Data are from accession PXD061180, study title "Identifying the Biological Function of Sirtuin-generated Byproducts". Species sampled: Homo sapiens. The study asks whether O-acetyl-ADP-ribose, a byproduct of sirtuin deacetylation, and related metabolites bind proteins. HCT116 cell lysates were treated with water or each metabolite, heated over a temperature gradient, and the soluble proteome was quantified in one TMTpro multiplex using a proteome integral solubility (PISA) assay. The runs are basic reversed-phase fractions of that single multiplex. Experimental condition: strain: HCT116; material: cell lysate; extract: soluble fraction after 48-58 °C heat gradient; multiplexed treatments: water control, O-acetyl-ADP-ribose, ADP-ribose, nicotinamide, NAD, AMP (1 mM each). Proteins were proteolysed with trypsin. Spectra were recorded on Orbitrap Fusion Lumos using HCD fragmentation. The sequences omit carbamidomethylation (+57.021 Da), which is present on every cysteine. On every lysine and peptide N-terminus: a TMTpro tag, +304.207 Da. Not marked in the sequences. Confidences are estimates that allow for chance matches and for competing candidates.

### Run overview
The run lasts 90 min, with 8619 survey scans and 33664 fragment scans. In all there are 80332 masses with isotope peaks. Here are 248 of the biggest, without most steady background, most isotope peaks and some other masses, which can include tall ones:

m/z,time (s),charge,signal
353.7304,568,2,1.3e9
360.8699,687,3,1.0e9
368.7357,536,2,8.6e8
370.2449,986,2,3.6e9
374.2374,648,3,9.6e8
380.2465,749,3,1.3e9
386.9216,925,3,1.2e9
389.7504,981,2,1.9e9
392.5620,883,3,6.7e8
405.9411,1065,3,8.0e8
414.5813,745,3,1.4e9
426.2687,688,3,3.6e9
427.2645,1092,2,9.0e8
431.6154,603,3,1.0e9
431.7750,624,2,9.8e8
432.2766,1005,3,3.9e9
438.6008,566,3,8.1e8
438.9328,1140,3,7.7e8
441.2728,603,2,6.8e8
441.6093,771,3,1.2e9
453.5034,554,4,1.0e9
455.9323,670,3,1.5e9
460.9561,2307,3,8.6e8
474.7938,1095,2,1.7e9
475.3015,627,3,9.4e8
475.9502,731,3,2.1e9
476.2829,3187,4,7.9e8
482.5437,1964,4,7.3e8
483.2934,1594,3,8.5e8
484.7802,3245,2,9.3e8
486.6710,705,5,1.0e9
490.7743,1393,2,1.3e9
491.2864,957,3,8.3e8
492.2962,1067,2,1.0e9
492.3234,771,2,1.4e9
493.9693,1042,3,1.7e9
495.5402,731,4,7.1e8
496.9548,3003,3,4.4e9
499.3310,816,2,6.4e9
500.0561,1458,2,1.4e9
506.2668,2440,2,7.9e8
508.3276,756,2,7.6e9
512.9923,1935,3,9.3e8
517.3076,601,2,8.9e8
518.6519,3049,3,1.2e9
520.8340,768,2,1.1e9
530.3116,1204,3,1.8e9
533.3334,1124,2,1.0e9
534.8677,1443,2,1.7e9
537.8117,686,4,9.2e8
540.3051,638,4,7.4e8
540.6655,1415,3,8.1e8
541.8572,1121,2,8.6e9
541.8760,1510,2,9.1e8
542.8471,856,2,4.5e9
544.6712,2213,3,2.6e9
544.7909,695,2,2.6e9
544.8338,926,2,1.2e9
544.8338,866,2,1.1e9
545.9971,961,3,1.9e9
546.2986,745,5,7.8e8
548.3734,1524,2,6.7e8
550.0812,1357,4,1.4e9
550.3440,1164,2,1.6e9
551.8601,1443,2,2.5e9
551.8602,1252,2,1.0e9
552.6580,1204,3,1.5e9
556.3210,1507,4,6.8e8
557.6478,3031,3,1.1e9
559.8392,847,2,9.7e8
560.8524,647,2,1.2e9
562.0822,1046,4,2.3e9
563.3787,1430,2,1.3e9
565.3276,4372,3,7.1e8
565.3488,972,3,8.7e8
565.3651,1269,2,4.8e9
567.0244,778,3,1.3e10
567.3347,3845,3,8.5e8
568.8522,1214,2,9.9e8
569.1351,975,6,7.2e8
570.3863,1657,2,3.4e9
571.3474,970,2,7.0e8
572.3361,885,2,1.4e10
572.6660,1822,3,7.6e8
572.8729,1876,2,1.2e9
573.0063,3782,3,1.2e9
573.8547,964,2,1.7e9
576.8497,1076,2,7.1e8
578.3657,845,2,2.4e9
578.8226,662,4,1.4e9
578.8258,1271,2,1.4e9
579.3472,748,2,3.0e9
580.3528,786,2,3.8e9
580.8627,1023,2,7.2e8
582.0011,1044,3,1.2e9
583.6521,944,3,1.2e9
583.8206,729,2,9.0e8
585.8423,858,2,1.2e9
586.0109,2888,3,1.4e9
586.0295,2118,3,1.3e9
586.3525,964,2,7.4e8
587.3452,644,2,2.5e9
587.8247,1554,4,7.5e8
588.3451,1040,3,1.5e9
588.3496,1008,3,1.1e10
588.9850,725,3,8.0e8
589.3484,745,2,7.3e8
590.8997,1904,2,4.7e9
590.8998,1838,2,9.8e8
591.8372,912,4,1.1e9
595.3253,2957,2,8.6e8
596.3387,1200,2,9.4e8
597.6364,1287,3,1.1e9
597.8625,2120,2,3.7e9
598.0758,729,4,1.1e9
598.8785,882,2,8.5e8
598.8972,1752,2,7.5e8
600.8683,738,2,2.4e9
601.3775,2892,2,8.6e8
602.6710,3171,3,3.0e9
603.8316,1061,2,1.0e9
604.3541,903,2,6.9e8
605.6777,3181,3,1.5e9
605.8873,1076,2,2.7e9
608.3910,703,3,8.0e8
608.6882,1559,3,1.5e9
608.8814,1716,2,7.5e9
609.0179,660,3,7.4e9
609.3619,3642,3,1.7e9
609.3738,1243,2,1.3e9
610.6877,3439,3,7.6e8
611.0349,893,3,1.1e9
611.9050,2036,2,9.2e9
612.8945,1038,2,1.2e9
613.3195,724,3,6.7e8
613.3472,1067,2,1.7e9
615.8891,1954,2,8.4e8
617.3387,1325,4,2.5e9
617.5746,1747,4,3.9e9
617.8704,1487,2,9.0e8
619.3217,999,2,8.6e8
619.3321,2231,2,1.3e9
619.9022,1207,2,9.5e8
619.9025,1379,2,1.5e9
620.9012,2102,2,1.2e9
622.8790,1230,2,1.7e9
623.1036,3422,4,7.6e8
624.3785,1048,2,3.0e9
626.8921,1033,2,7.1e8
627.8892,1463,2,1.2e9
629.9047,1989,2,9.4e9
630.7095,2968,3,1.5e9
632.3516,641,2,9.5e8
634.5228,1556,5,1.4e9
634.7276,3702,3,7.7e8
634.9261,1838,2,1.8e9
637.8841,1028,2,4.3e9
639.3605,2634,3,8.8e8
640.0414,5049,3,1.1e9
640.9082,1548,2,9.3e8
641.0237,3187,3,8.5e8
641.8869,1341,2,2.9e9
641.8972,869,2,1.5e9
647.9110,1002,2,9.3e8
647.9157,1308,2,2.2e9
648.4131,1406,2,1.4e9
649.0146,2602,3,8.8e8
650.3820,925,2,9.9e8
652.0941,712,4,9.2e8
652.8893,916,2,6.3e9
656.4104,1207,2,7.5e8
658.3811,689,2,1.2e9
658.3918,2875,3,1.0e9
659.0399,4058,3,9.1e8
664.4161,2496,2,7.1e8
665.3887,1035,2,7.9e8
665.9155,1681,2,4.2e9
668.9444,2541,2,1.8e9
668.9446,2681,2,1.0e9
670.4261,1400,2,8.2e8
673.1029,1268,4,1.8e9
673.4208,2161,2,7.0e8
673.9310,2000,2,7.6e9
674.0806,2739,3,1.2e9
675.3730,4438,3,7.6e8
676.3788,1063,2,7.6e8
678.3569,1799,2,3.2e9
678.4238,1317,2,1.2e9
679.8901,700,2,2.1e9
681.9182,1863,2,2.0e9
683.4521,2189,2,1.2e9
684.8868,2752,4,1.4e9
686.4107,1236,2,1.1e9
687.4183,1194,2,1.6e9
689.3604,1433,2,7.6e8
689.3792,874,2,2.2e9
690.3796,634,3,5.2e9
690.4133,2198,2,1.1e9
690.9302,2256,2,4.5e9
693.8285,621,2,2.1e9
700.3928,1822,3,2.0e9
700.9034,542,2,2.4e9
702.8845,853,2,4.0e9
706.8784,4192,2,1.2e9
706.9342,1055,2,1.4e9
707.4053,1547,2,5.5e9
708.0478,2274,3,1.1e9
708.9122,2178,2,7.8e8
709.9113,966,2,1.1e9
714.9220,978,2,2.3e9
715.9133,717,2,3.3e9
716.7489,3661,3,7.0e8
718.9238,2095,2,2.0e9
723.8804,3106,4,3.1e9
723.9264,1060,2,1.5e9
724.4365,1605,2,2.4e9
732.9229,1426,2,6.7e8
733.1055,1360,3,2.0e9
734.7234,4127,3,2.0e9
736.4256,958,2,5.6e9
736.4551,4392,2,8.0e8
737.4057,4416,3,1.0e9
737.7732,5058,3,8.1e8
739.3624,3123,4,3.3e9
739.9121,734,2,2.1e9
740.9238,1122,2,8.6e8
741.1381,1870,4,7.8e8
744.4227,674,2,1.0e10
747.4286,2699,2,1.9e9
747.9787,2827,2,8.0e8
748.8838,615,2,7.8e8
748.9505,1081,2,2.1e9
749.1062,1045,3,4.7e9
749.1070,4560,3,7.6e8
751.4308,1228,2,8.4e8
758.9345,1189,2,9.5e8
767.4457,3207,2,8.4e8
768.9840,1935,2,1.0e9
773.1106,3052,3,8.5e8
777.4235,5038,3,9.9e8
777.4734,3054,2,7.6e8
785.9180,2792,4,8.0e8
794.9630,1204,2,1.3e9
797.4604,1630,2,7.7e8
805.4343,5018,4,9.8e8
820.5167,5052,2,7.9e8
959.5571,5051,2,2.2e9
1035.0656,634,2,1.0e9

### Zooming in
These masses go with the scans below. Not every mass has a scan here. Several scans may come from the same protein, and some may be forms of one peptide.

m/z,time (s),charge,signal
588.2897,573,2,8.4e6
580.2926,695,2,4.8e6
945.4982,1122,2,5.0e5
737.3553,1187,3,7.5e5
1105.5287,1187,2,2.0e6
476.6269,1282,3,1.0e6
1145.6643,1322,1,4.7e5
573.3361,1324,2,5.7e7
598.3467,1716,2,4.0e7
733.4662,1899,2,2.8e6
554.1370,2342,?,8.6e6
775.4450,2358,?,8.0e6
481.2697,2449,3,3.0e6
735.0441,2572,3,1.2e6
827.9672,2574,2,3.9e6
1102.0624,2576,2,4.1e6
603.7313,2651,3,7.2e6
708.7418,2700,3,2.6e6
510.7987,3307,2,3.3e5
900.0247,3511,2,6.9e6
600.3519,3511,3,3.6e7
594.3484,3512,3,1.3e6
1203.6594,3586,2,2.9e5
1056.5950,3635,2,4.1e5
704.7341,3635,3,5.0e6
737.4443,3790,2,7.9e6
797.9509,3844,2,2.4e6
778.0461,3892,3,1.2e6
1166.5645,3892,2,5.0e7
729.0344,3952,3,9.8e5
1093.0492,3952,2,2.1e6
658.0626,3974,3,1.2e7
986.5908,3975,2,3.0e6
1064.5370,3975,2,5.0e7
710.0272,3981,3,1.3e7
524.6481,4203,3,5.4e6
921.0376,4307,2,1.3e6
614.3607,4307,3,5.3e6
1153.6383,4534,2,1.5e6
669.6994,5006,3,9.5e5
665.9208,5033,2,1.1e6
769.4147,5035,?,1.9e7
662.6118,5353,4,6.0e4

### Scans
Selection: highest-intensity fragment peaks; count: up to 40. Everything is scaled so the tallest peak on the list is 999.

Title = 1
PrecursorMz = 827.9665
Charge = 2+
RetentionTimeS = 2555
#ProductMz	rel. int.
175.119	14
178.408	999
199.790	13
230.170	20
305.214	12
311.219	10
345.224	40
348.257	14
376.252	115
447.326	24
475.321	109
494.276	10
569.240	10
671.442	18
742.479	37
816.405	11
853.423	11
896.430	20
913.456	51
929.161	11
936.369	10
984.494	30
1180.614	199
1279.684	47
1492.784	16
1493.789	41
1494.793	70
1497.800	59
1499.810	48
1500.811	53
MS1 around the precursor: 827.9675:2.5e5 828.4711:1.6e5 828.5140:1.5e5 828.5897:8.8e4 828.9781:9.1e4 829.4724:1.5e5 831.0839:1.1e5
Call: AVPVAPPVCDVAR, probability 99%
Protein: Molybdenum cofactor sulfurase (MOCOS, Q96EN8)
Peak annotations:
175.119	y1
305.214	tag ion
345.224	y3
348.257	a1
376.252	b1
447.326	a2
475.321	b2
569.240	internal PPVCD
671.442	b4
742.479	b5
816.405	y7
896.430	y8-17
913.456	y8
984.494	y9
1180.614	y11
1279.684	y12

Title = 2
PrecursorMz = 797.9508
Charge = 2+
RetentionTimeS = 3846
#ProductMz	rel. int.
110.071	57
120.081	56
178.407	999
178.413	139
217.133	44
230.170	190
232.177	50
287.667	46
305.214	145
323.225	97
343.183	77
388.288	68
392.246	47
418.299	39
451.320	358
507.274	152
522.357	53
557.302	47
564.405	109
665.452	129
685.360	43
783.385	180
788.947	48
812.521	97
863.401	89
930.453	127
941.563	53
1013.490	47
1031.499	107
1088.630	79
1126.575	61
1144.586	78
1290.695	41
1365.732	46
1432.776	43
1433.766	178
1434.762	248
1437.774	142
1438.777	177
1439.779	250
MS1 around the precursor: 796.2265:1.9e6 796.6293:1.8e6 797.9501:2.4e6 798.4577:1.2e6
Call: SDFEFTLK, probability 99%
Protein: Chromosome-associated kinesin KIF4A (KIF4A, O95239) (or a close relative)
Peak annotations:
120.081	immonium F
305.214	tag ion
392.246	b1
451.320	y1
507.274	b2
564.405	y2
665.452	y3
783.385	b4
788.947	prec-18^2
812.521	y4
930.453	b5
941.563	y5
1013.490	b6-18
1031.499	b6
1088.630	y6
1126.575	b7-18
1144.586	b7

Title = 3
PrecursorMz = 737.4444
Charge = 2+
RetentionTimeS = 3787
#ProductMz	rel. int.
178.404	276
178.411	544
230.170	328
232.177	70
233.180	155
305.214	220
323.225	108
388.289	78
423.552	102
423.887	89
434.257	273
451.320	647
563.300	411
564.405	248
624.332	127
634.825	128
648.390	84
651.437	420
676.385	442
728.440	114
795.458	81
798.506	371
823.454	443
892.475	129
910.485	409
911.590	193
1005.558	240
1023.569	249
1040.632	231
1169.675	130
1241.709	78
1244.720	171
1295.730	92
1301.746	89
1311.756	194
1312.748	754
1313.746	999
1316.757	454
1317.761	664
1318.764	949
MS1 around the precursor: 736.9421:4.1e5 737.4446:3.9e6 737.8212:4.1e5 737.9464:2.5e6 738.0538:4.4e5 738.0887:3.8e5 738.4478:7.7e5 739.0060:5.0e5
Call: EELFSLK, probability 99%
Protein: Molybdenum cofactor sulfurase (MOCOS, Q96EN8)
Peak annotations:
305.214	tag ion
434.257	b1
451.320	y1
563.300	b2
564.405	y2
648.390	a3
651.437	y3
676.385	b3
728.440	prec-18^2
795.458	a4
798.506	y4
823.454	b4
892.475	b5-18
910.485	b5
911.590	y5
1005.558	b6-18
1023.569	b6
1040.632	y6

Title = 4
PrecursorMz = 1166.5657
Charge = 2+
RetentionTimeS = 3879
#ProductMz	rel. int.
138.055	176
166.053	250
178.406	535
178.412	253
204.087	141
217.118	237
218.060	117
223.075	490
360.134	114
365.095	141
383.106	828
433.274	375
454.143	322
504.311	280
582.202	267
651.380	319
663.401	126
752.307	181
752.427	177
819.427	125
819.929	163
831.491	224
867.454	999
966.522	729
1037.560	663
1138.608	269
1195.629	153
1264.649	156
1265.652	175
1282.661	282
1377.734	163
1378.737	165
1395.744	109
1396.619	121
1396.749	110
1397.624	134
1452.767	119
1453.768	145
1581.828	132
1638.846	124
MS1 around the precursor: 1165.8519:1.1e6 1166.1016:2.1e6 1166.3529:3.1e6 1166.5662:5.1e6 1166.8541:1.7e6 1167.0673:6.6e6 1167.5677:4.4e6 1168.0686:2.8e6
Call: QAFTDVATGSLGQGLGAACGM[Oxidation], probability 99%
Protein: Transketolase (TKT, P29401)
Peak annotations:
166.053	y1
218.060	internal CG
223.075	y2
360.134	internal GAAC
365.095	y3-18
383.106	y3
433.274	b1
454.143	y4
504.311	b2
582.202	y6
651.380	b3
752.307	y8
752.427	b4
867.454	b5
966.522	b6
1037.560	b7
1138.608	b8
1195.629	b9
1264.649	b10-18
1265.652	b10-18+i
1282.661	b10
1377.734	b11-18
1378.737	b11-18+i
1395.744	b11
1396.749	b11+i
1452.767	b12
1453.768	b12+i

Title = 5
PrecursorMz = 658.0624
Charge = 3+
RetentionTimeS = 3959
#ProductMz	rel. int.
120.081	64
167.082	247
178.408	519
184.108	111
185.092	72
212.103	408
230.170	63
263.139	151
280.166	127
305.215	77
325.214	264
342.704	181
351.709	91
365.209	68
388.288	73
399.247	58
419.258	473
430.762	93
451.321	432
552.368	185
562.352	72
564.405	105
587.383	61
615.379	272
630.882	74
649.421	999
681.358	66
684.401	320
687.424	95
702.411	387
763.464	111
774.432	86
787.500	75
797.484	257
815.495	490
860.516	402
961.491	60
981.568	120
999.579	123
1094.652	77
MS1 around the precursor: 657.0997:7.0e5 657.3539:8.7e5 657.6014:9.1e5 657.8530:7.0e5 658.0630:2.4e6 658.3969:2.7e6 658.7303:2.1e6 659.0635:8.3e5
Call: NPVSLPSLPNPTK, probability 99%
Protein: Activating transcription factor 7-interacting protein 1 (ATF7IP, Q6VMQ6)
Peak annotations:
167.082	internal PS-18
184.108	internal PN-28
185.092	internal PS
212.103	internal PN
305.215	tag ion
325.214	y3^2
419.258	b1
430.762	y5^2
451.321	y1
552.368	y2
587.383	a3
615.379	b3
649.421	y3
684.401	b4-18
702.411	b4
763.464	y4
787.500	a5
797.484	b5-18
815.495	b5
860.516	y5
981.568	b7-18
999.579	b7
1094.652	b8-18

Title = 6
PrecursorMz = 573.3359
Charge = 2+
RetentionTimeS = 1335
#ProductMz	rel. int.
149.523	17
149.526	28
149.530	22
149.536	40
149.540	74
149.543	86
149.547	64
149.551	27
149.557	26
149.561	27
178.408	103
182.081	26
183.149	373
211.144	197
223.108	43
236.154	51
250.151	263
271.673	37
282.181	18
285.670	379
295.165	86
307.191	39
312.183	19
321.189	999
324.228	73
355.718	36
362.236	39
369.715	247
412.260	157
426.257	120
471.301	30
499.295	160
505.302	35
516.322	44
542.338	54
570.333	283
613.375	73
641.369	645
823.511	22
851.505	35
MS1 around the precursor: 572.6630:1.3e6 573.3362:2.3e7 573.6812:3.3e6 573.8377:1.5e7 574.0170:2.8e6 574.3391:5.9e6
Call: GHAAPILY, probability 99%
Protein: Transketolase (TKT, P29401) (or a close relative)
Peak annotations:
182.081	y1
183.149	internal PI-28
211.144	internal PI
282.181	internal API
295.165	y2
312.183	b4-18^2
321.189	b4^2
324.228	internal PIL
362.236	b1
369.715	b5^2
426.257	b6^2
471.301	a2
499.295	b2
505.302	y4
542.338	a3
570.333	b3
613.375	a4
641.369	b4
823.511	a6
851.505	b6

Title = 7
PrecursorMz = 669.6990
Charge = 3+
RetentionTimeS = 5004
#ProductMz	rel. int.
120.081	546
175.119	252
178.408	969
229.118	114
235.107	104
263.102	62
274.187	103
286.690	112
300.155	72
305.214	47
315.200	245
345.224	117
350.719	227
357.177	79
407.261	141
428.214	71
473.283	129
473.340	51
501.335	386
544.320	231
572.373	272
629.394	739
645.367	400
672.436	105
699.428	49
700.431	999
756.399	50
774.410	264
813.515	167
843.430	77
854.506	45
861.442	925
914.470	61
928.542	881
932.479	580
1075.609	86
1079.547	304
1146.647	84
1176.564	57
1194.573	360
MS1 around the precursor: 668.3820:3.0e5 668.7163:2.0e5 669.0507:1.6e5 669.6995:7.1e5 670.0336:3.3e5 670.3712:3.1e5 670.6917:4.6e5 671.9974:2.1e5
Call: PVAGALDFASETAQAVR, probability 99%
Protein: Intermembrane lipid transfer protein VPS13D (VPS13D, Q5THJ4)
Peak annotations:
120.081	immonium F
175.119	y1
229.118	internal LD
235.107	internal DF-28
263.102	internal DF
274.187	y2
300.155	internal ALD
305.214	tag ion
345.224	y3
357.177	internal GALD
473.283	y4
473.340	a2
501.335	b2
544.320	y5
572.373	b3
629.394	b4
645.367	y6
672.436	a5
700.431	b5
756.399	y7-18
774.410	y7
813.515	b6
843.430	y8-18
861.442	y8
914.470	y9-18
928.542	b7
932.479	y9
1075.609	b8
1079.547	y10
1146.647	b9
1176.564	y11-18
1194.573	y11

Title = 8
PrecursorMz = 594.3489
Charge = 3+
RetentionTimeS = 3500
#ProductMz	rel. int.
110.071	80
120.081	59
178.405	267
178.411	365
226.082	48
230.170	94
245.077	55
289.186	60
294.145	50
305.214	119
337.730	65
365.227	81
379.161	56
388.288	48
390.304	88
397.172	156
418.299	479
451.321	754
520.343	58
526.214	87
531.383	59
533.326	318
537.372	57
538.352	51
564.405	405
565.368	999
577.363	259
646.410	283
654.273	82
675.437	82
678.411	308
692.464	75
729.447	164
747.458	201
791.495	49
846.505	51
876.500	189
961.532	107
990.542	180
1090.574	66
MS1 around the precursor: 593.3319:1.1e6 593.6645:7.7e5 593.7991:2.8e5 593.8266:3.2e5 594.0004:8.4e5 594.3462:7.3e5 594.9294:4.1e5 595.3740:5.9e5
Call: LDLTENLTGS[Dehydrated]K, probability 75%; else LDLTENLT[Dehydrated]GSK, probability 5%; else none of these, probability 20%
Protein: Proliferation marker protein Ki-67 (MKI67, P46013)
Peak annotations (top candidate):
289.186	y3^2
305.214	tag ion
390.304	a1
418.299	b1
451.321	y1
520.343	y2
533.326	b2
577.363	y3
646.410	b3
678.411	y4
729.447	b4-18
747.458	b4
791.495	y5
876.500	b5
990.542	b6

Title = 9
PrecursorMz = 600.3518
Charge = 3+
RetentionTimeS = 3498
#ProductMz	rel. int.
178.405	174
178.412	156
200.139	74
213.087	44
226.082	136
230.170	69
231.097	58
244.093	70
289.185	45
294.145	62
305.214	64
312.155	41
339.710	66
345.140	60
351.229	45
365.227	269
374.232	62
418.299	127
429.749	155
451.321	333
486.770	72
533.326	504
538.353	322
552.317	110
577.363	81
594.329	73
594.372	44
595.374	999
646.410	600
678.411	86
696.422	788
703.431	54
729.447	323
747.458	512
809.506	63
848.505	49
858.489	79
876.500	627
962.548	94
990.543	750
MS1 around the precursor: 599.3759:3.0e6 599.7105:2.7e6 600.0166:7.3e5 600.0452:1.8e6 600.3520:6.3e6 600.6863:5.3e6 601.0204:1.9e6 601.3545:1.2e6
Call: LDLTENLTGSK, probability 99%
Protein: Proliferation marker protein Ki-67 (MKI67, P46013)
Peak annotations:
213.087	internal TE-18
226.082	internal EN-18
231.097	internal TE
244.093	internal EN
289.185	y3-18^2
305.214	tag ion
339.710	y4-18^2
345.140	internal TEN
418.299	b1
451.321	y1
533.326	b2
538.353	y2
577.363	y3-18
595.374	y3
646.410	b3
678.411	y4-18
696.422	y4
729.447	b4-18
747.458	b4
809.506	y5
848.505	a5
858.489	b5-18
876.500	b5
962.548	a6
990.543	b6

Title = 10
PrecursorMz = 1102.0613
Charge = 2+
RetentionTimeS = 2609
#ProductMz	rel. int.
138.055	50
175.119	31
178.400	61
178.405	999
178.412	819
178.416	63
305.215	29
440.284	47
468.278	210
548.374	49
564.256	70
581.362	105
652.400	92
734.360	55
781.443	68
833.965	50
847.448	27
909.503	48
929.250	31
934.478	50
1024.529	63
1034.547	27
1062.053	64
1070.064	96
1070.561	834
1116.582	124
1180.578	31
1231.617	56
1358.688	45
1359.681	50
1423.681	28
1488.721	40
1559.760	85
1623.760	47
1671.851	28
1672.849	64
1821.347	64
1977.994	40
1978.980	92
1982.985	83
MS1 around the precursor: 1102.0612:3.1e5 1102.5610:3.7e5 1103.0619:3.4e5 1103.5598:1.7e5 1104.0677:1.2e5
Call: YIAEQNM[Oxidation]VSIAVGCATR, probability 99%
Protein: Transketolase (TKT, P29401)
Peak annotations:
175.119	y1
305.215	tag ion
440.284	a1
468.278	b1
564.256	y5
581.362	b2
652.400	b3
734.360	y7
781.443	b4
847.448	y8
909.503	b5
934.478	y9
1070.064	prec-64^2
1116.582	y11-64
1180.578	y11
1358.688	y13-64
1359.681	y13-64+i
1671.851	y16-64

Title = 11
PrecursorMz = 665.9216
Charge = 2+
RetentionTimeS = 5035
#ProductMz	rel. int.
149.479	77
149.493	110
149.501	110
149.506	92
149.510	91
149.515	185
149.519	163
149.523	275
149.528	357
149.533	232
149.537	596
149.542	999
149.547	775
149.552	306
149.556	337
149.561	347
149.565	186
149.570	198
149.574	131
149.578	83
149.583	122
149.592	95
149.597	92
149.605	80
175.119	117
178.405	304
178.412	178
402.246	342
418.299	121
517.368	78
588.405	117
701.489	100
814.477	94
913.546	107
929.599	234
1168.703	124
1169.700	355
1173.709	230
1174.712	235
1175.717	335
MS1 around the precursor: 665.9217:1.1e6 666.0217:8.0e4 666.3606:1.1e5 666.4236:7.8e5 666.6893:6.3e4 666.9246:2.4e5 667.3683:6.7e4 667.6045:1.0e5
Call: LVAILDINR, probability 85%; else none of these, probability 15%
Protein: Transketolase (TKT, P29401)
Peak annotations:
175.119	y1
402.246	y3
418.299	b1
517.368	b2
588.405	b3
701.489	b4
814.477	y7
913.546	y8
929.599	b6

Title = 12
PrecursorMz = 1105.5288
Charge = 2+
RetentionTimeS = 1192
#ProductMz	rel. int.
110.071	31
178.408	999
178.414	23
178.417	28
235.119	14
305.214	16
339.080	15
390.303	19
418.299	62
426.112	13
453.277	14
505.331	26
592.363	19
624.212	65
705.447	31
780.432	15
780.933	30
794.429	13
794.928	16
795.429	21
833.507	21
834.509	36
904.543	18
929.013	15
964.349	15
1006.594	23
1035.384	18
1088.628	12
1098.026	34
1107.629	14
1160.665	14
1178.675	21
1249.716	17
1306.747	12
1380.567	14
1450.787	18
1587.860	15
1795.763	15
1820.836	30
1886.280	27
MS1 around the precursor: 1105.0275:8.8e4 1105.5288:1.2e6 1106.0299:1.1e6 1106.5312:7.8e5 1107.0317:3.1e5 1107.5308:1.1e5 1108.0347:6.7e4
Call: ISSIQATTAAGSGHPTSCC, probability 99%
Protein: Transketolase (TKT, P29401)
Peak annotations:
110.071	immonium H
305.214	tag ion
339.080	y2
390.303	a1
418.299	b1
426.112	y3
505.331	b2
592.363	b3
624.212	y5
705.447	b4
833.507	b5
904.543	b6
1088.628	b8-18

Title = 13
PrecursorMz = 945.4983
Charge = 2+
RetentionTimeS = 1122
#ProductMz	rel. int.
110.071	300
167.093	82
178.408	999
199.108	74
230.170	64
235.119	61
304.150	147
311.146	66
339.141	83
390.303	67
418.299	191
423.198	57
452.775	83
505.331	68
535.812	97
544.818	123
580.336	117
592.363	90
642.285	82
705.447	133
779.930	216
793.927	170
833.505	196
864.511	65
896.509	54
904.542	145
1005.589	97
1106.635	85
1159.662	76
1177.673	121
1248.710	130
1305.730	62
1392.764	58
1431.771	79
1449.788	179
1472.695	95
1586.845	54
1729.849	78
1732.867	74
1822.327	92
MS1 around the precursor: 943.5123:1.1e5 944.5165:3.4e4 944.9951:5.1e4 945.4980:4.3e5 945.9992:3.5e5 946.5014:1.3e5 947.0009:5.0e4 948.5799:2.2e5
Against scan 12, this peptide measures about 320.06 Da lighter. Shared peaks include that scan's b1, b2, b3, b4, b5 and b6. Moved by the same mass: that scan's y5 to 304.150 (y3 here).
Call: ISSIQATTAAGSGHPTS, probability 99%
Protein: Transketolase (TKT, P29401)
Peak annotations:
110.071	immonium H
199.108	internal PT
235.119	internal HP
304.150	y3
339.141	internal GSGH
390.303	a1
418.299	b1
423.198	y4-18
505.331	b2
592.363	b3
642.285	y7
705.447	b4
793.927	b14^2
833.505	b5
904.542	b6
1005.589	b7
1106.635	b8
1159.662	b9-18
1177.673	b9
1248.710	b10
1305.730	b11
1392.764	b12
1431.771	b13-18
1449.788	b13
1472.695	y16
1586.845	b14

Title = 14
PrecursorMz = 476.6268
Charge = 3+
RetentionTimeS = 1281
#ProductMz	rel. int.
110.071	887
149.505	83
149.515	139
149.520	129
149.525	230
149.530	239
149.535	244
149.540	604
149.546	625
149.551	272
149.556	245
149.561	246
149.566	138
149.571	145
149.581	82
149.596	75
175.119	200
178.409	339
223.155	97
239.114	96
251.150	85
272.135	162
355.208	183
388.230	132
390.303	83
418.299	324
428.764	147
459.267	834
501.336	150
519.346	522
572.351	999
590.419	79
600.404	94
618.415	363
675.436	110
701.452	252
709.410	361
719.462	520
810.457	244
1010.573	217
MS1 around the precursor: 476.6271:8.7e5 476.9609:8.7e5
Call: ITVTHLAVNR, probability 99%
Protein: Transketolase (TKT, P29401)
Peak annotations:
110.071	immonium H
175.119	y1
223.155	internal HL-28
239.114	internal TH
251.150	internal HL
272.135	y2-17
355.208	y6^2
388.230	y3
390.303	a1
418.299	b1
428.764	b5^2
459.267	y4
501.336	b2-18
519.346	b2
572.351	y5
590.419	a3
600.404	b3-18
618.415	b3
701.452	b4-18
709.410	y6
719.462	b4
810.457	y7
1010.573	y9

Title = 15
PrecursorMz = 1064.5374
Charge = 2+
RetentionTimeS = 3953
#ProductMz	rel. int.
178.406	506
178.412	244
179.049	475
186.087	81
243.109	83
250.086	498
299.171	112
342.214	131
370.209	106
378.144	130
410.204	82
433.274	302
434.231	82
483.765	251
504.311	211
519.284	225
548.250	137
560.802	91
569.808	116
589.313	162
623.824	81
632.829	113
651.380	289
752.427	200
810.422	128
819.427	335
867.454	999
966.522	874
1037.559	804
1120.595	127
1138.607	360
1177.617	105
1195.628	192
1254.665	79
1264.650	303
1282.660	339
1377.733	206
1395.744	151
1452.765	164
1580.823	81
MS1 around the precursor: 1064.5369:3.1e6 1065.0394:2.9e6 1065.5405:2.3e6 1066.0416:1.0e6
Compared with scan 4, this peptide measures about 204.06 Da lighter. The peaks in common include scan 4's b5, b6, b7, b8, b9, b10, b11 and b12. Moved by the same mass: scan 4's y3 to 179.049 (y1 here), y4 to 250.086 (y2 here), y6 to 378.144 (y4 here), y8 to 548.250 (y6 here).
Call: QAFTDVATGSLGQGLGAAC, probability 99%
Protein: Transketolase (TKT, P29401)
Peak annotations:
179.049	y1
186.087	internal GQ
243.109	internal GQG
250.086	y2
299.171	internal LGQ
378.144	y4
433.274	b1
504.311	b2
548.250	y6
651.380	b3
752.427	b4
867.454	b5
966.522	b6
1037.559	b7
1120.595	b8-18
1138.607	b8
1177.617	b9-18
1195.628	b9
1254.665	a10
1264.650	b10-18
1282.660	b10
1377.733	b11-18
1395.744	b11
1452.765	b12
1580.823	b13

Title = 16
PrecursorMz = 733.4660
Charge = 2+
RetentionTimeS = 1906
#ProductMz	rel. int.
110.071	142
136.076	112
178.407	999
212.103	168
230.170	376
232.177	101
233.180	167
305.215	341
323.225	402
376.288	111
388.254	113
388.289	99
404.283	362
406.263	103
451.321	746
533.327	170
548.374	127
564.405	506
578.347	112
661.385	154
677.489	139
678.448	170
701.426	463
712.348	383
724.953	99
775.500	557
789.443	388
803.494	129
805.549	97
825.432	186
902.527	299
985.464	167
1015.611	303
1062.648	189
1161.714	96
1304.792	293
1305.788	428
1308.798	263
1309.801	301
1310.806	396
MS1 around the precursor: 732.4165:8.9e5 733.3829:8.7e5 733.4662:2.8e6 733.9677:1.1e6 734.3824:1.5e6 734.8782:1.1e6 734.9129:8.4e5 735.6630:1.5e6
Call: VEQQILK, probability 99%
Protein: Nuclear receptor corepressor 1 (NCOR1, O75376) (or a close relative)
Peak annotations:
305.215	tag ion
376.288	a1
404.283	b1
451.321	y1
533.327	b2
564.405	y2
661.385	b3
677.489	y3
724.953	prec-17^2
789.443	b4
805.549	y4
902.527	b5
1015.611	b6
1062.648	y6

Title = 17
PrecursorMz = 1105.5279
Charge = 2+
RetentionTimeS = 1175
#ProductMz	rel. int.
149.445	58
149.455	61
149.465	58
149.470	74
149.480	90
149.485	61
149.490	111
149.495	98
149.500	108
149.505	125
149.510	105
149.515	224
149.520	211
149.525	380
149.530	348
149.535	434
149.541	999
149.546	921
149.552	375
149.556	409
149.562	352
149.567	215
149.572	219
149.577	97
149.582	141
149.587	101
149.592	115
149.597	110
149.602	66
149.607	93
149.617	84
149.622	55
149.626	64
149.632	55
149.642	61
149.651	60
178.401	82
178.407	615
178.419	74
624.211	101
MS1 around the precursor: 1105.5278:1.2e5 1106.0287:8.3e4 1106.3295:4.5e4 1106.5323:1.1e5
Call: ISSIQATTAAGSGHPTSCC, probability 60%; else none of these, probability 40%
Protein: Transketolase (TKT, P29401), if the peptide is right
Peak annotations:
624.211	y5

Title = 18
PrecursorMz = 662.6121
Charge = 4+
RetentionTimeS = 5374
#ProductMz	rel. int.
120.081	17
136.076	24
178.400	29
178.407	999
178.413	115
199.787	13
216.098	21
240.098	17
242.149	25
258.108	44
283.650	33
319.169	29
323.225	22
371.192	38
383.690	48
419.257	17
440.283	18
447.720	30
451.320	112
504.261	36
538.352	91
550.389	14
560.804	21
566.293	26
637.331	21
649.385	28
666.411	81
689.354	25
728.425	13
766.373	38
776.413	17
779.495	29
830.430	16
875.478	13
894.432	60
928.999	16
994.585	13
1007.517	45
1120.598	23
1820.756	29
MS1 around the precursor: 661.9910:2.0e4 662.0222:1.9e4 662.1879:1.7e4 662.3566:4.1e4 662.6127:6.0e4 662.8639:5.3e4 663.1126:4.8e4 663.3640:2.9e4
Call: NM[Oxidation]AEQIIQEIYSQIQSK, probability 99%
Protein: Transketolase (TKT, P29401)
Peak annotations:
136.076	immonium Y
371.192	internal EQI
419.257	b1
451.320	y1
538.352	y2
566.293	b2
637.331	b3
649.385	y3-17
666.411	y3
766.373	b4
779.495	y4
830.430	b5-64
894.432	b5
994.585	y6
1007.517	b6
1120.598	b7

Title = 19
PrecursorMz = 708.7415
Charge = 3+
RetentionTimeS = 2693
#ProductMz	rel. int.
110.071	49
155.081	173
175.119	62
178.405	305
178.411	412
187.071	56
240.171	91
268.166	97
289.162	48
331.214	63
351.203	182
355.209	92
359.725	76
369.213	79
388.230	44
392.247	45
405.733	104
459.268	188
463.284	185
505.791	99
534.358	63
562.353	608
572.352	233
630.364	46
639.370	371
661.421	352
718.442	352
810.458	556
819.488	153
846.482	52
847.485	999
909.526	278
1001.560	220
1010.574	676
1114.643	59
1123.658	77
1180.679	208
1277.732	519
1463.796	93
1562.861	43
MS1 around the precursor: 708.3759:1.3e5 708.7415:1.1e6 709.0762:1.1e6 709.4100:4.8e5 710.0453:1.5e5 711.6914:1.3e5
Compared with scan 14, this peptide measures about 696.34 Da heavier. Recurring here: that scan's y1, y3, y4, y5, y6^2, y7 and y9. Moved by the same mass: that scan's b1 to 1114.643 (b9 here).
Call: SAVVGEPGITVTHLAVNR, probability 99%
Protein: Transketolase (TKT, P29401)
Peak annotations:
110.071	immonium H
155.081	internal PG
175.119	y1
187.071	internal GE
268.166	internal PGI
289.162	y2
355.209	y6^2
369.213	internal PGIT
388.230	y3
392.247	b1
405.733	y7^2
459.268	y4
463.284	b2
505.791	y9^2
534.358	a3
562.353	b3
572.352	y5
630.364	y12-18^2
639.370	y12^2
661.421	b4
718.442	b5
810.458	y7
819.488	a6
847.485	b6
909.526	y8
1001.560	b8
1010.574	y9
1114.643	b9
1123.658	y10
1180.679	y11
1277.732	y12
1463.796	y14
1562.861	y15

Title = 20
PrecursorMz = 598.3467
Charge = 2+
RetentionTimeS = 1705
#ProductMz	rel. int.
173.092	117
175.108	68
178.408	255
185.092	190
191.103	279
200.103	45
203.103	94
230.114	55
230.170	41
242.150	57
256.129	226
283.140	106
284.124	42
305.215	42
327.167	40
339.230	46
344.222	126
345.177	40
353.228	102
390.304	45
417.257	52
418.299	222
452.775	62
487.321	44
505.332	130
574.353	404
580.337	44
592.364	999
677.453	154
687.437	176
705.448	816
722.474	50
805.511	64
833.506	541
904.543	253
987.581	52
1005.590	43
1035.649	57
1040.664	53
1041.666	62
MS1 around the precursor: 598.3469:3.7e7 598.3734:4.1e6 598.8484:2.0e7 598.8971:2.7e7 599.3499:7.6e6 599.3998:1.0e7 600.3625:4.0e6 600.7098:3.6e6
Relative to scan 13, the neutral mass is about 694.30 Da lighter. Shared peaks include that scan's b1, b2, b3, b4, b5, b6 and b7.
Call: ISSIQATTA, probability 99%
Protein: Transketolase (TKT, P29401)
Peak annotations:
173.092	y2-18
175.108	internal TT-28
185.092	internal TT-18
191.103	y2
200.103	internal QA
203.103	internal TT
242.150	internal IQ
305.215	tag ion
345.177	y4-18
390.304	a1
418.299	b1
487.321	b2-18
505.332	b2
574.353	b3-18
592.364	b3
677.453	a4
687.437	b4-18
705.448	b4
805.511	a5
833.506	b5
904.543	b6
987.581	b7-18
1005.590	b7

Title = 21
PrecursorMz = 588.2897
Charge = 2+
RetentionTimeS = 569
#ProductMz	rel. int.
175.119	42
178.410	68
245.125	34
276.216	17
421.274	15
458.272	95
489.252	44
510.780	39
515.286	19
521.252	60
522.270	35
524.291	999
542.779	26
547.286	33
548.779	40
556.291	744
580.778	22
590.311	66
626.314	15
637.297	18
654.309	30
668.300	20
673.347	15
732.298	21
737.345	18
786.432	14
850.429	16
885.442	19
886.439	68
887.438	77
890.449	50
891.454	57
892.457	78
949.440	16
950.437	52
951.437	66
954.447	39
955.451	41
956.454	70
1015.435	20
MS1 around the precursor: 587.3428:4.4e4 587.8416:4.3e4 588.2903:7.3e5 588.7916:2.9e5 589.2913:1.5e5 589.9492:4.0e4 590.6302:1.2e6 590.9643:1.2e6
Call: M[Oxidation]SDM[Oxidation]LSR, probability 90%
Protein: DDB1- and CUL4-associated factor 6 (DCAF6, Q58WW2)
Peak annotations:
175.119	y1
245.125	y2-17
458.272	y4-64
522.270	y4
556.291	prec-64^2
590.311	b3-64
626.314	a3
637.297	y5
654.309	b3
737.345	b4-64
850.429	b5-64

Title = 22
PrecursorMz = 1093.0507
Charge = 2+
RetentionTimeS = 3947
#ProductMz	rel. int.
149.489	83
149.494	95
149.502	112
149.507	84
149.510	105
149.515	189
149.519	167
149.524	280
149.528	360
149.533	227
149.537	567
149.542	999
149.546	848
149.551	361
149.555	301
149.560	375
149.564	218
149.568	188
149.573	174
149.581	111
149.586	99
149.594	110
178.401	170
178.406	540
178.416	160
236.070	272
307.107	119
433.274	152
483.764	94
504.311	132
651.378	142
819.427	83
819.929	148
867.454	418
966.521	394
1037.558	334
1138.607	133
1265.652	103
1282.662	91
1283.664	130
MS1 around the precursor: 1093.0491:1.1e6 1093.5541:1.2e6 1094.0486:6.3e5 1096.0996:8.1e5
Relative to scan 15, the neutral mass is about 57.03 Da heavier. The peaks in common include that scan's b1, b2, b3, b5, b6, b7, b8 and b10. Shifted by that mass: scan 15's y1 to 236.070 (y2 here), y2 to 307.107 (y3 here).
Call: QAFTDVATGSLGQGLGAACG, probability 99%
Protein: Transketolase (TKT, P29401)
Peak annotations:
236.070	y2
307.107	y3
433.274	b1
504.311	b2
651.378	b3
867.454	b5
966.521	b6
1037.558	b7
1138.607	b8
1282.662	b10
1283.664	b10+i

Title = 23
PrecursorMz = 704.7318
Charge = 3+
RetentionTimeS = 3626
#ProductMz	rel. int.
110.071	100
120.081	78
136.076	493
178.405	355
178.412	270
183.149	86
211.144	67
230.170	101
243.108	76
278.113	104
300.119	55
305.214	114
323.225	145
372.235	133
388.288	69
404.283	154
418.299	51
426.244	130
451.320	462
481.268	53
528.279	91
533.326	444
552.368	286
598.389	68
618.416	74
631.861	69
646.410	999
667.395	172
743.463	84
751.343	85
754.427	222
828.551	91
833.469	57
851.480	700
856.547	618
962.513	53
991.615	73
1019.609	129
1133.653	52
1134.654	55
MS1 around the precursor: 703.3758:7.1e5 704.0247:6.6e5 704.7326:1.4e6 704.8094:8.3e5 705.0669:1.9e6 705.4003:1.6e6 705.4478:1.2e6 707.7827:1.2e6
Call: VELPLYNQPSDTK, probability 99%
Protein: Nuclear receptor corepressor 1 (NCOR1, O75376)
Peak annotations:
136.076	immonium Y
183.149	internal LP-28
211.144	internal LP
243.108	internal NQ
278.113	internal YN
300.119	internal PSD
305.214	tag ion
404.283	b1
426.244	y5^2
451.320	y1
481.268	y6-18^2
533.326	b2
552.368	y2
618.416	a3
646.410	b3
667.395	y3
743.463	b4
754.427	y4
828.551	a5
833.469	y5-18
851.480	y5
856.547	b5
962.513	y6-17
991.615	a6
1019.609	b6
1133.653	b7
1134.654	b7+i

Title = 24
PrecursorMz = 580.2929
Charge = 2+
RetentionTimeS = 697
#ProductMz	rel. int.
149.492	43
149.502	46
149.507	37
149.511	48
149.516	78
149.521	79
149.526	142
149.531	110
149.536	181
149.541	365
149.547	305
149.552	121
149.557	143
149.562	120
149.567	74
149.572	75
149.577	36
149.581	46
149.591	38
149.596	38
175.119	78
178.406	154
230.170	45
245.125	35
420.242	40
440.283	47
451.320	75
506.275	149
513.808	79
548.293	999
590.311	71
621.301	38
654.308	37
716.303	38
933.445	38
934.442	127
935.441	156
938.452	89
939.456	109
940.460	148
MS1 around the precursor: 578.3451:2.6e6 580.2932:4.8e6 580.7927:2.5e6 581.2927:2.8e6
Compared with scan 21, the neutral mass is about 15.99 Da lighter. Recurring here: that scan's b3 and y1. Moved by the same mass: scan 21's y4 to 506.275, y5 to 621.301.
Call: M[Oxidation]SDMLSR, probability 90%
Protein: DDB1- and CUL4-associated factor 6 (DCAF6, Q58WW2)
Peak annotations:
175.119	y1
245.125	y2-17
506.275	y4
548.293	prec-64^2
590.311	b3-64
621.301	y5
654.308	b3

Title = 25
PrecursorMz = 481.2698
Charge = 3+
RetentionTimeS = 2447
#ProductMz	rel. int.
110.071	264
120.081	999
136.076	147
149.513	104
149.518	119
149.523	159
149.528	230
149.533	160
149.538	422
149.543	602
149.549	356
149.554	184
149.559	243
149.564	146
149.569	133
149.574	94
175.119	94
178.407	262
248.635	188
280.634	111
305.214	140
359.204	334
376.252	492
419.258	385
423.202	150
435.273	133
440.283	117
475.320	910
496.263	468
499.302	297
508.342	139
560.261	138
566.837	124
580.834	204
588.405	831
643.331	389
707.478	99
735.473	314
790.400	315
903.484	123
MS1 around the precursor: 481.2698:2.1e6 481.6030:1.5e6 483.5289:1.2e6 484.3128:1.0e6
Call: AVLFFHTM[Oxidation]R, probability 99%
Protein: Transketolase (TKT, P29401)
Peak annotations:
110.071	immonium H
120.081	immonium F
175.119	y1
248.635	y4-64^2
280.634	y4^2
305.214	tag ion
359.204	y3-64
376.252	b1
423.202	y3
475.320	b2
496.263	y4-64
560.261	y4
588.405	b3
643.331	y5-64
707.478	a4
735.473	b4
790.400	y6-64
903.484	y7-64

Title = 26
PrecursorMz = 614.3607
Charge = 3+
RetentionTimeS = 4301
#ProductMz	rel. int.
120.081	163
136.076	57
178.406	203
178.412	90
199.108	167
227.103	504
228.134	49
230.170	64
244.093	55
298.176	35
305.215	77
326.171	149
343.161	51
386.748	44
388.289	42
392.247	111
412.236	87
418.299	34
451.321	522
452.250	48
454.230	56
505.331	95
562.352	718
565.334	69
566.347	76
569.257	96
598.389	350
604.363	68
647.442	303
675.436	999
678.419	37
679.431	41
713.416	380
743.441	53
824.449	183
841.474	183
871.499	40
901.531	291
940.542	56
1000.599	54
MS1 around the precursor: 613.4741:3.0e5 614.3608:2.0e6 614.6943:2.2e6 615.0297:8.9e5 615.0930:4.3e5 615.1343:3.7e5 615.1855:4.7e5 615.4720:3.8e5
Call: SIGIPEVQDFK, probability 99%
Protein: Microtubule-actin cross-linking factor 1, isoforms 6/7 (MACF1, O94854)
Peak annotations:
120.081	immonium F
199.108	internal PE-28
227.103	internal PE
228.134	internal VQ
244.093	internal QD
305.215	tag ion
326.171	internal PEV
343.161	internal VQD
392.247	b1
412.236	y4-18^2
451.321	y1
454.230	internal PEVQ
505.331	b2
562.352	b3
569.257	internal PEVQD
598.389	y2
647.442	a4
675.436	b4
713.416	y3
824.449	y4-17
841.474	y4
901.531	b6
940.542	y5
1000.599	b7

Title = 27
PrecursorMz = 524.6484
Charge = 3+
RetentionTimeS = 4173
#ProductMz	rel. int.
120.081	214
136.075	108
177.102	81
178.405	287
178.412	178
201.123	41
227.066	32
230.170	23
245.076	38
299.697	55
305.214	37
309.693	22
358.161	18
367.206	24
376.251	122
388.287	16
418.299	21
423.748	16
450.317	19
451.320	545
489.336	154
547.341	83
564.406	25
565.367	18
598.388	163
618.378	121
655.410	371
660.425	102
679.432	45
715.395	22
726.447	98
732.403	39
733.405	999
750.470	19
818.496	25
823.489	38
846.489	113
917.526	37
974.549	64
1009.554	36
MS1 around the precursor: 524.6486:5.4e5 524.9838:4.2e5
Call: ALEDLAGFK, probability 50%; else AIEDLAGFK, probability 50%
Protein: Proliferation marker protein Ki-67 (MKI67, P46013)
Peak annotations (top candidate):
120.081	immonium F
227.066	internal ED-18
245.076	internal ED
299.697	y2^2
305.214	tag ion
358.161	internal LED
376.251	b1
451.320	y1
489.336	b2
598.388	y2
618.378	b3
655.410	y3
715.395	b4-18
726.447	y4
733.405	b4
818.496	a5
846.489	b5
917.526	b6
974.549	b7

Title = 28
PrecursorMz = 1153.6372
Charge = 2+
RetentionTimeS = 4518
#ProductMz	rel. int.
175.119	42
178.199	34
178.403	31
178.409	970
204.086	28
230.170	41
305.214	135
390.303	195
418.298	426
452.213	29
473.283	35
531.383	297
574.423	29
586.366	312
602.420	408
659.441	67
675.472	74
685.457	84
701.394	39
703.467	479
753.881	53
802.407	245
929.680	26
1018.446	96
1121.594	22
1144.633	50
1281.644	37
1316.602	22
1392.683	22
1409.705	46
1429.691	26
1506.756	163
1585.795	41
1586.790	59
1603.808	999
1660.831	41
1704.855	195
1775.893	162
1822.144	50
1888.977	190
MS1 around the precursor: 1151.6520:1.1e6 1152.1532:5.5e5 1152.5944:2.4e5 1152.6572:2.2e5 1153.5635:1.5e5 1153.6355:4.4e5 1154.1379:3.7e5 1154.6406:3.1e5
Call: ILATPPQED[Dehydrated]APSVDIANIR, probability 40%; else ILATPPQE[Dehydrated]DAPSVDIANIR, probability 25%; else ILATPPQEDAPS[Dehydrated]VDIANIR, probability 20%; else none of these, probability 15%
Protein: Transketolase (TKT, P29401)
Peak annotations (top candidate):
175.119	y1
305.214	tag ion
390.303	a1
418.298	b1
452.213	internal PPQE
473.283	y4
531.383	b2
574.423	a3
586.366	y5
602.420	b3
675.472	a4
685.457	b4-18
701.394	y6
703.467	b4
753.881	y14^2
802.407	y15^2
1144.633	prec-18^2
1281.644	y12
1392.683	y13-17
1409.705	y13
1506.756	y14
1585.795	y15-18
1586.790	y15-17
1603.808	y15
1704.855	y16
1775.893	y17
1888.977	y18

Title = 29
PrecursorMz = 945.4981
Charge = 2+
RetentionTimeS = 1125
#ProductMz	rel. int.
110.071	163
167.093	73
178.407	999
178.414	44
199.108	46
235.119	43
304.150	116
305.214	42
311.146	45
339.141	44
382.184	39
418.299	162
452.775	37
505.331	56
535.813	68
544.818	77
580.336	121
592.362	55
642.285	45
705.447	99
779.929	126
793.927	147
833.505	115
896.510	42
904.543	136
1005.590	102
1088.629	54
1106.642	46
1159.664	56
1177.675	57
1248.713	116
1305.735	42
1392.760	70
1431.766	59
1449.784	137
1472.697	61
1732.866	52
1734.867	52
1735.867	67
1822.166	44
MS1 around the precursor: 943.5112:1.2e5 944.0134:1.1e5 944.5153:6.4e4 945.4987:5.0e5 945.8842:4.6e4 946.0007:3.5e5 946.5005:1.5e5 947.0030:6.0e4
Same precursor as scan 13 and at about the same time. Shared peaks include that scan's b10, b11, b12, b13, b14^2, y3, y7 and y16.
Call: ISSIQATTAAGSGHPTS, probability 99%
Protein: Transketolase (TKT, P29401)
Peak annotations:
110.071	immonium H
199.108	internal PT
235.119	internal HP
304.150	y3
305.214	tag ion
339.141	internal GSGH
418.299	b1
505.331	b2
592.362	b3
642.285	y7
705.447	b4
793.927	b14^2
833.505	b5
904.543	b6
1005.590	b7
1088.629	b8-18
1106.642	b8
1159.664	b9-18
1177.675	b9
1248.713	b10
1305.735	b11
1392.760	b12
1431.766	b13-18
1449.784	b13
1472.697	y16

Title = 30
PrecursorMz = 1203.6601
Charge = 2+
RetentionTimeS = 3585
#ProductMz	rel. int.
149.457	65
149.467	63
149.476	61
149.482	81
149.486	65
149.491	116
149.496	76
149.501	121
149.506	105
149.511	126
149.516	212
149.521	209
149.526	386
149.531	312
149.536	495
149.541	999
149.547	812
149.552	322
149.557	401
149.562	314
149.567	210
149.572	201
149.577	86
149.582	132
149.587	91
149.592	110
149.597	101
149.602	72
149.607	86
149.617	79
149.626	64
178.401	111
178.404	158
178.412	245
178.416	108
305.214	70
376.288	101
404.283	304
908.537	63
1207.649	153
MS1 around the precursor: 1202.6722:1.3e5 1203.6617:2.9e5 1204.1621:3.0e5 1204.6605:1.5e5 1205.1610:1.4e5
Call: VPTSTVFYPSDGVATEK, probability 55%; else none of these, probability 45%
Protein: Transketolase (TKT, P29401), if the peptide is right
Peak annotations:
305.214	tag ion
376.288	a1
404.283	b1
908.537	y6
1207.649	y9

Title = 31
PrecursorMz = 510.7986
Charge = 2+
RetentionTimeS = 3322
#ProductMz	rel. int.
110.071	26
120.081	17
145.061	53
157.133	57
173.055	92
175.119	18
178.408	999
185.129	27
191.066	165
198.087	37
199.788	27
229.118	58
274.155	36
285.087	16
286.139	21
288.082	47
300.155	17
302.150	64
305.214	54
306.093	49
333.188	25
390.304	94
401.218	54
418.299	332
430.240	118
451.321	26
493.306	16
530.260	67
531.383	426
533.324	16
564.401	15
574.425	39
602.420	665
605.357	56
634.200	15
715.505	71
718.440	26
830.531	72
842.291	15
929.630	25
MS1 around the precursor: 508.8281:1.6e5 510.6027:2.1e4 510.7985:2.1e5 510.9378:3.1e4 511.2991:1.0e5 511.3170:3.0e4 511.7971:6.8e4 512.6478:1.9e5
Call: IIALDGD, probability 95%
Protein: Transketolase (TKT, P29401)
Peak annotations:
157.133	internal IA-28
173.055	y2-18
185.129	internal IA
191.066	y2
229.118	internal LD
286.139	internal LDG
288.082	y3-18
300.155	internal ALD
305.214	tag ion
306.093	y3
390.304	a1
418.299	b1
531.383	b2
574.425	a3
602.420	b3
715.505	b4
830.531	b5

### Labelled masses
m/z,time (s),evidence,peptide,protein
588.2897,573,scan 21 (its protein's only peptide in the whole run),M[Oxidation]SDM[Oxidation]LSR,DCAF6 (rests on one peptide)
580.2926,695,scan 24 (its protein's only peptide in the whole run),M[Oxidation]SDMLSR,DCAF6 (rests on one peptide)
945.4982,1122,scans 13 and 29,ISSIQATTAAGSGHPTS,TKT
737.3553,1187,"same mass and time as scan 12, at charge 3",ISSIQATTAAGSGHPTSCC,TKT
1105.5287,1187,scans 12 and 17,ISSIQATTAAGSGHPTSCC,TKT
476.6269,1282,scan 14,ITVTHLAVNR,TKT
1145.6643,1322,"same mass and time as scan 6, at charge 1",GHAAPILY,TKT (or a close relative)
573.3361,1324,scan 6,GHAAPILY,TKT (or a close relative)
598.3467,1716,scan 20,ISSIQATTA,TKT
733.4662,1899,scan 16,VEQQILK,NCOR1 (or a close relative)
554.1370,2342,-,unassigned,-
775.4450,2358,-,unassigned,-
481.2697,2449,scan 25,AVLFFHTM[Oxidation]R,TKT
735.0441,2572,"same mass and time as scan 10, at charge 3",YIAEQNM[Oxidation]VSIAVGCATR,TKT
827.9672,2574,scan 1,AVPVAPPVCDVAR,MOCOS
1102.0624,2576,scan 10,YIAEQNM[Oxidation]VSIAVGCATR,TKT
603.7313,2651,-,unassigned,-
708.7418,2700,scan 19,SAVVGEPGITVTHLAVNR,TKT
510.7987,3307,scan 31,IIALDGD,TKT
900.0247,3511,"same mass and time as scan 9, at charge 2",LDLTENLTGSK,MKI67
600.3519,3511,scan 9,LDLTENLTGSK,MKI67
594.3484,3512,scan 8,LDLTENLTGS[Dehydrated]K (site uncertain),MKI67
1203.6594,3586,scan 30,VPTSTVFYPSDGVATEK (uncertain),"TKT, if the peptide is right"
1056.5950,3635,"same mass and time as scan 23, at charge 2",VELPLYNQPSDTK,NCOR1
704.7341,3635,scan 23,VELPLYNQPSDTK,NCOR1
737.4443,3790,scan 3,EELFSLK,MOCOS
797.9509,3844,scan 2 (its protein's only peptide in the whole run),SDFEFTLK,KIF4A (or a close relative) (rests on one peptide)
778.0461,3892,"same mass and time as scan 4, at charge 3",QAFTDVATGSLGQGLGAACGM[Oxidation],TKT
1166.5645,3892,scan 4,QAFTDVATGSLGQGLGAACGM[Oxidation],TKT
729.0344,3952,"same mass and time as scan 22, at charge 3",QAFTDVATGSLGQGLGAACG,TKT
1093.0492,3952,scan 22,QAFTDVATGSLGQGLGAACG,TKT
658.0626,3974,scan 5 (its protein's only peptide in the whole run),NPVSLPSLPNPTK,ATF7IP (rests on one peptide)
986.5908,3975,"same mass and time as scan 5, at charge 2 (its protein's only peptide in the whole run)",NPVSLPSLPNPTK,ATF7IP (rests on one peptide)
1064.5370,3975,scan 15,QAFTDVATGSLGQGLGAAC,TKT
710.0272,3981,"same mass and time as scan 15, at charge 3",QAFTDVATGSLGQGLGAAC,TKT
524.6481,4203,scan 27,ALEDLAGFK (I or L uncertain),MKI67
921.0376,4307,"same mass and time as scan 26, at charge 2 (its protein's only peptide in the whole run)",SIGIPEVQDFK,MACF1 (rests on one peptide)
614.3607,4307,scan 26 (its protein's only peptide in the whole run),SIGIPEVQDFK,MACF1 (rests on one peptide)
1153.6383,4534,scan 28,ILATPPQED[Dehydrated]APSVDIANIR (site uncertain),TKT
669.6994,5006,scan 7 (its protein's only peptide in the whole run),PVAGALDFASETAQAVR,VPS13D (rests on one peptide)
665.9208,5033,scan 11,LVAILDINR,TKT
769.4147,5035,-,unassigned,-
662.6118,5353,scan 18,NM[Oxidation]AEQIIQEIYSQIQSK,TKT

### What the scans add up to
- Scans 1 and 3: 2 peptides of Molybdenum cofactor sulfurase (MOCOS, Q96EN8). These scans cover residues 550-562 and 763-769 of its 888 residues.
- Scans 4, 6, 10, 11, 12, 13, 14, 15, 18, 19, 20, 22, 25, 28, 29 and 31: 15 peptides of Transketolase (TKT, P29401). These scans cover residues 24-42, 49-57, 76-83, 115-135, 178-186, 265-281, 284-302, 335-341, 363-379 and 574-591 of its 623 residues. 1 of the peptides could also come from a close relative. Scans 17 and 30 may belong here too.
- Scans 8, 9 and 27: 2 peptides of Proliferation marker protein Ki-67 (MKI67, P46013). These scans cover residues 1220-1228 and 1320-1330 of its 3256 residues.
- Scans 16 and 23: 2 peptides of Nuclear receptor corepressor 1 (NCOR1, O75376). These scans cover residues 195-201 and 261-273 of its 2440 residues. 1 of the peptides could also come from a close relative.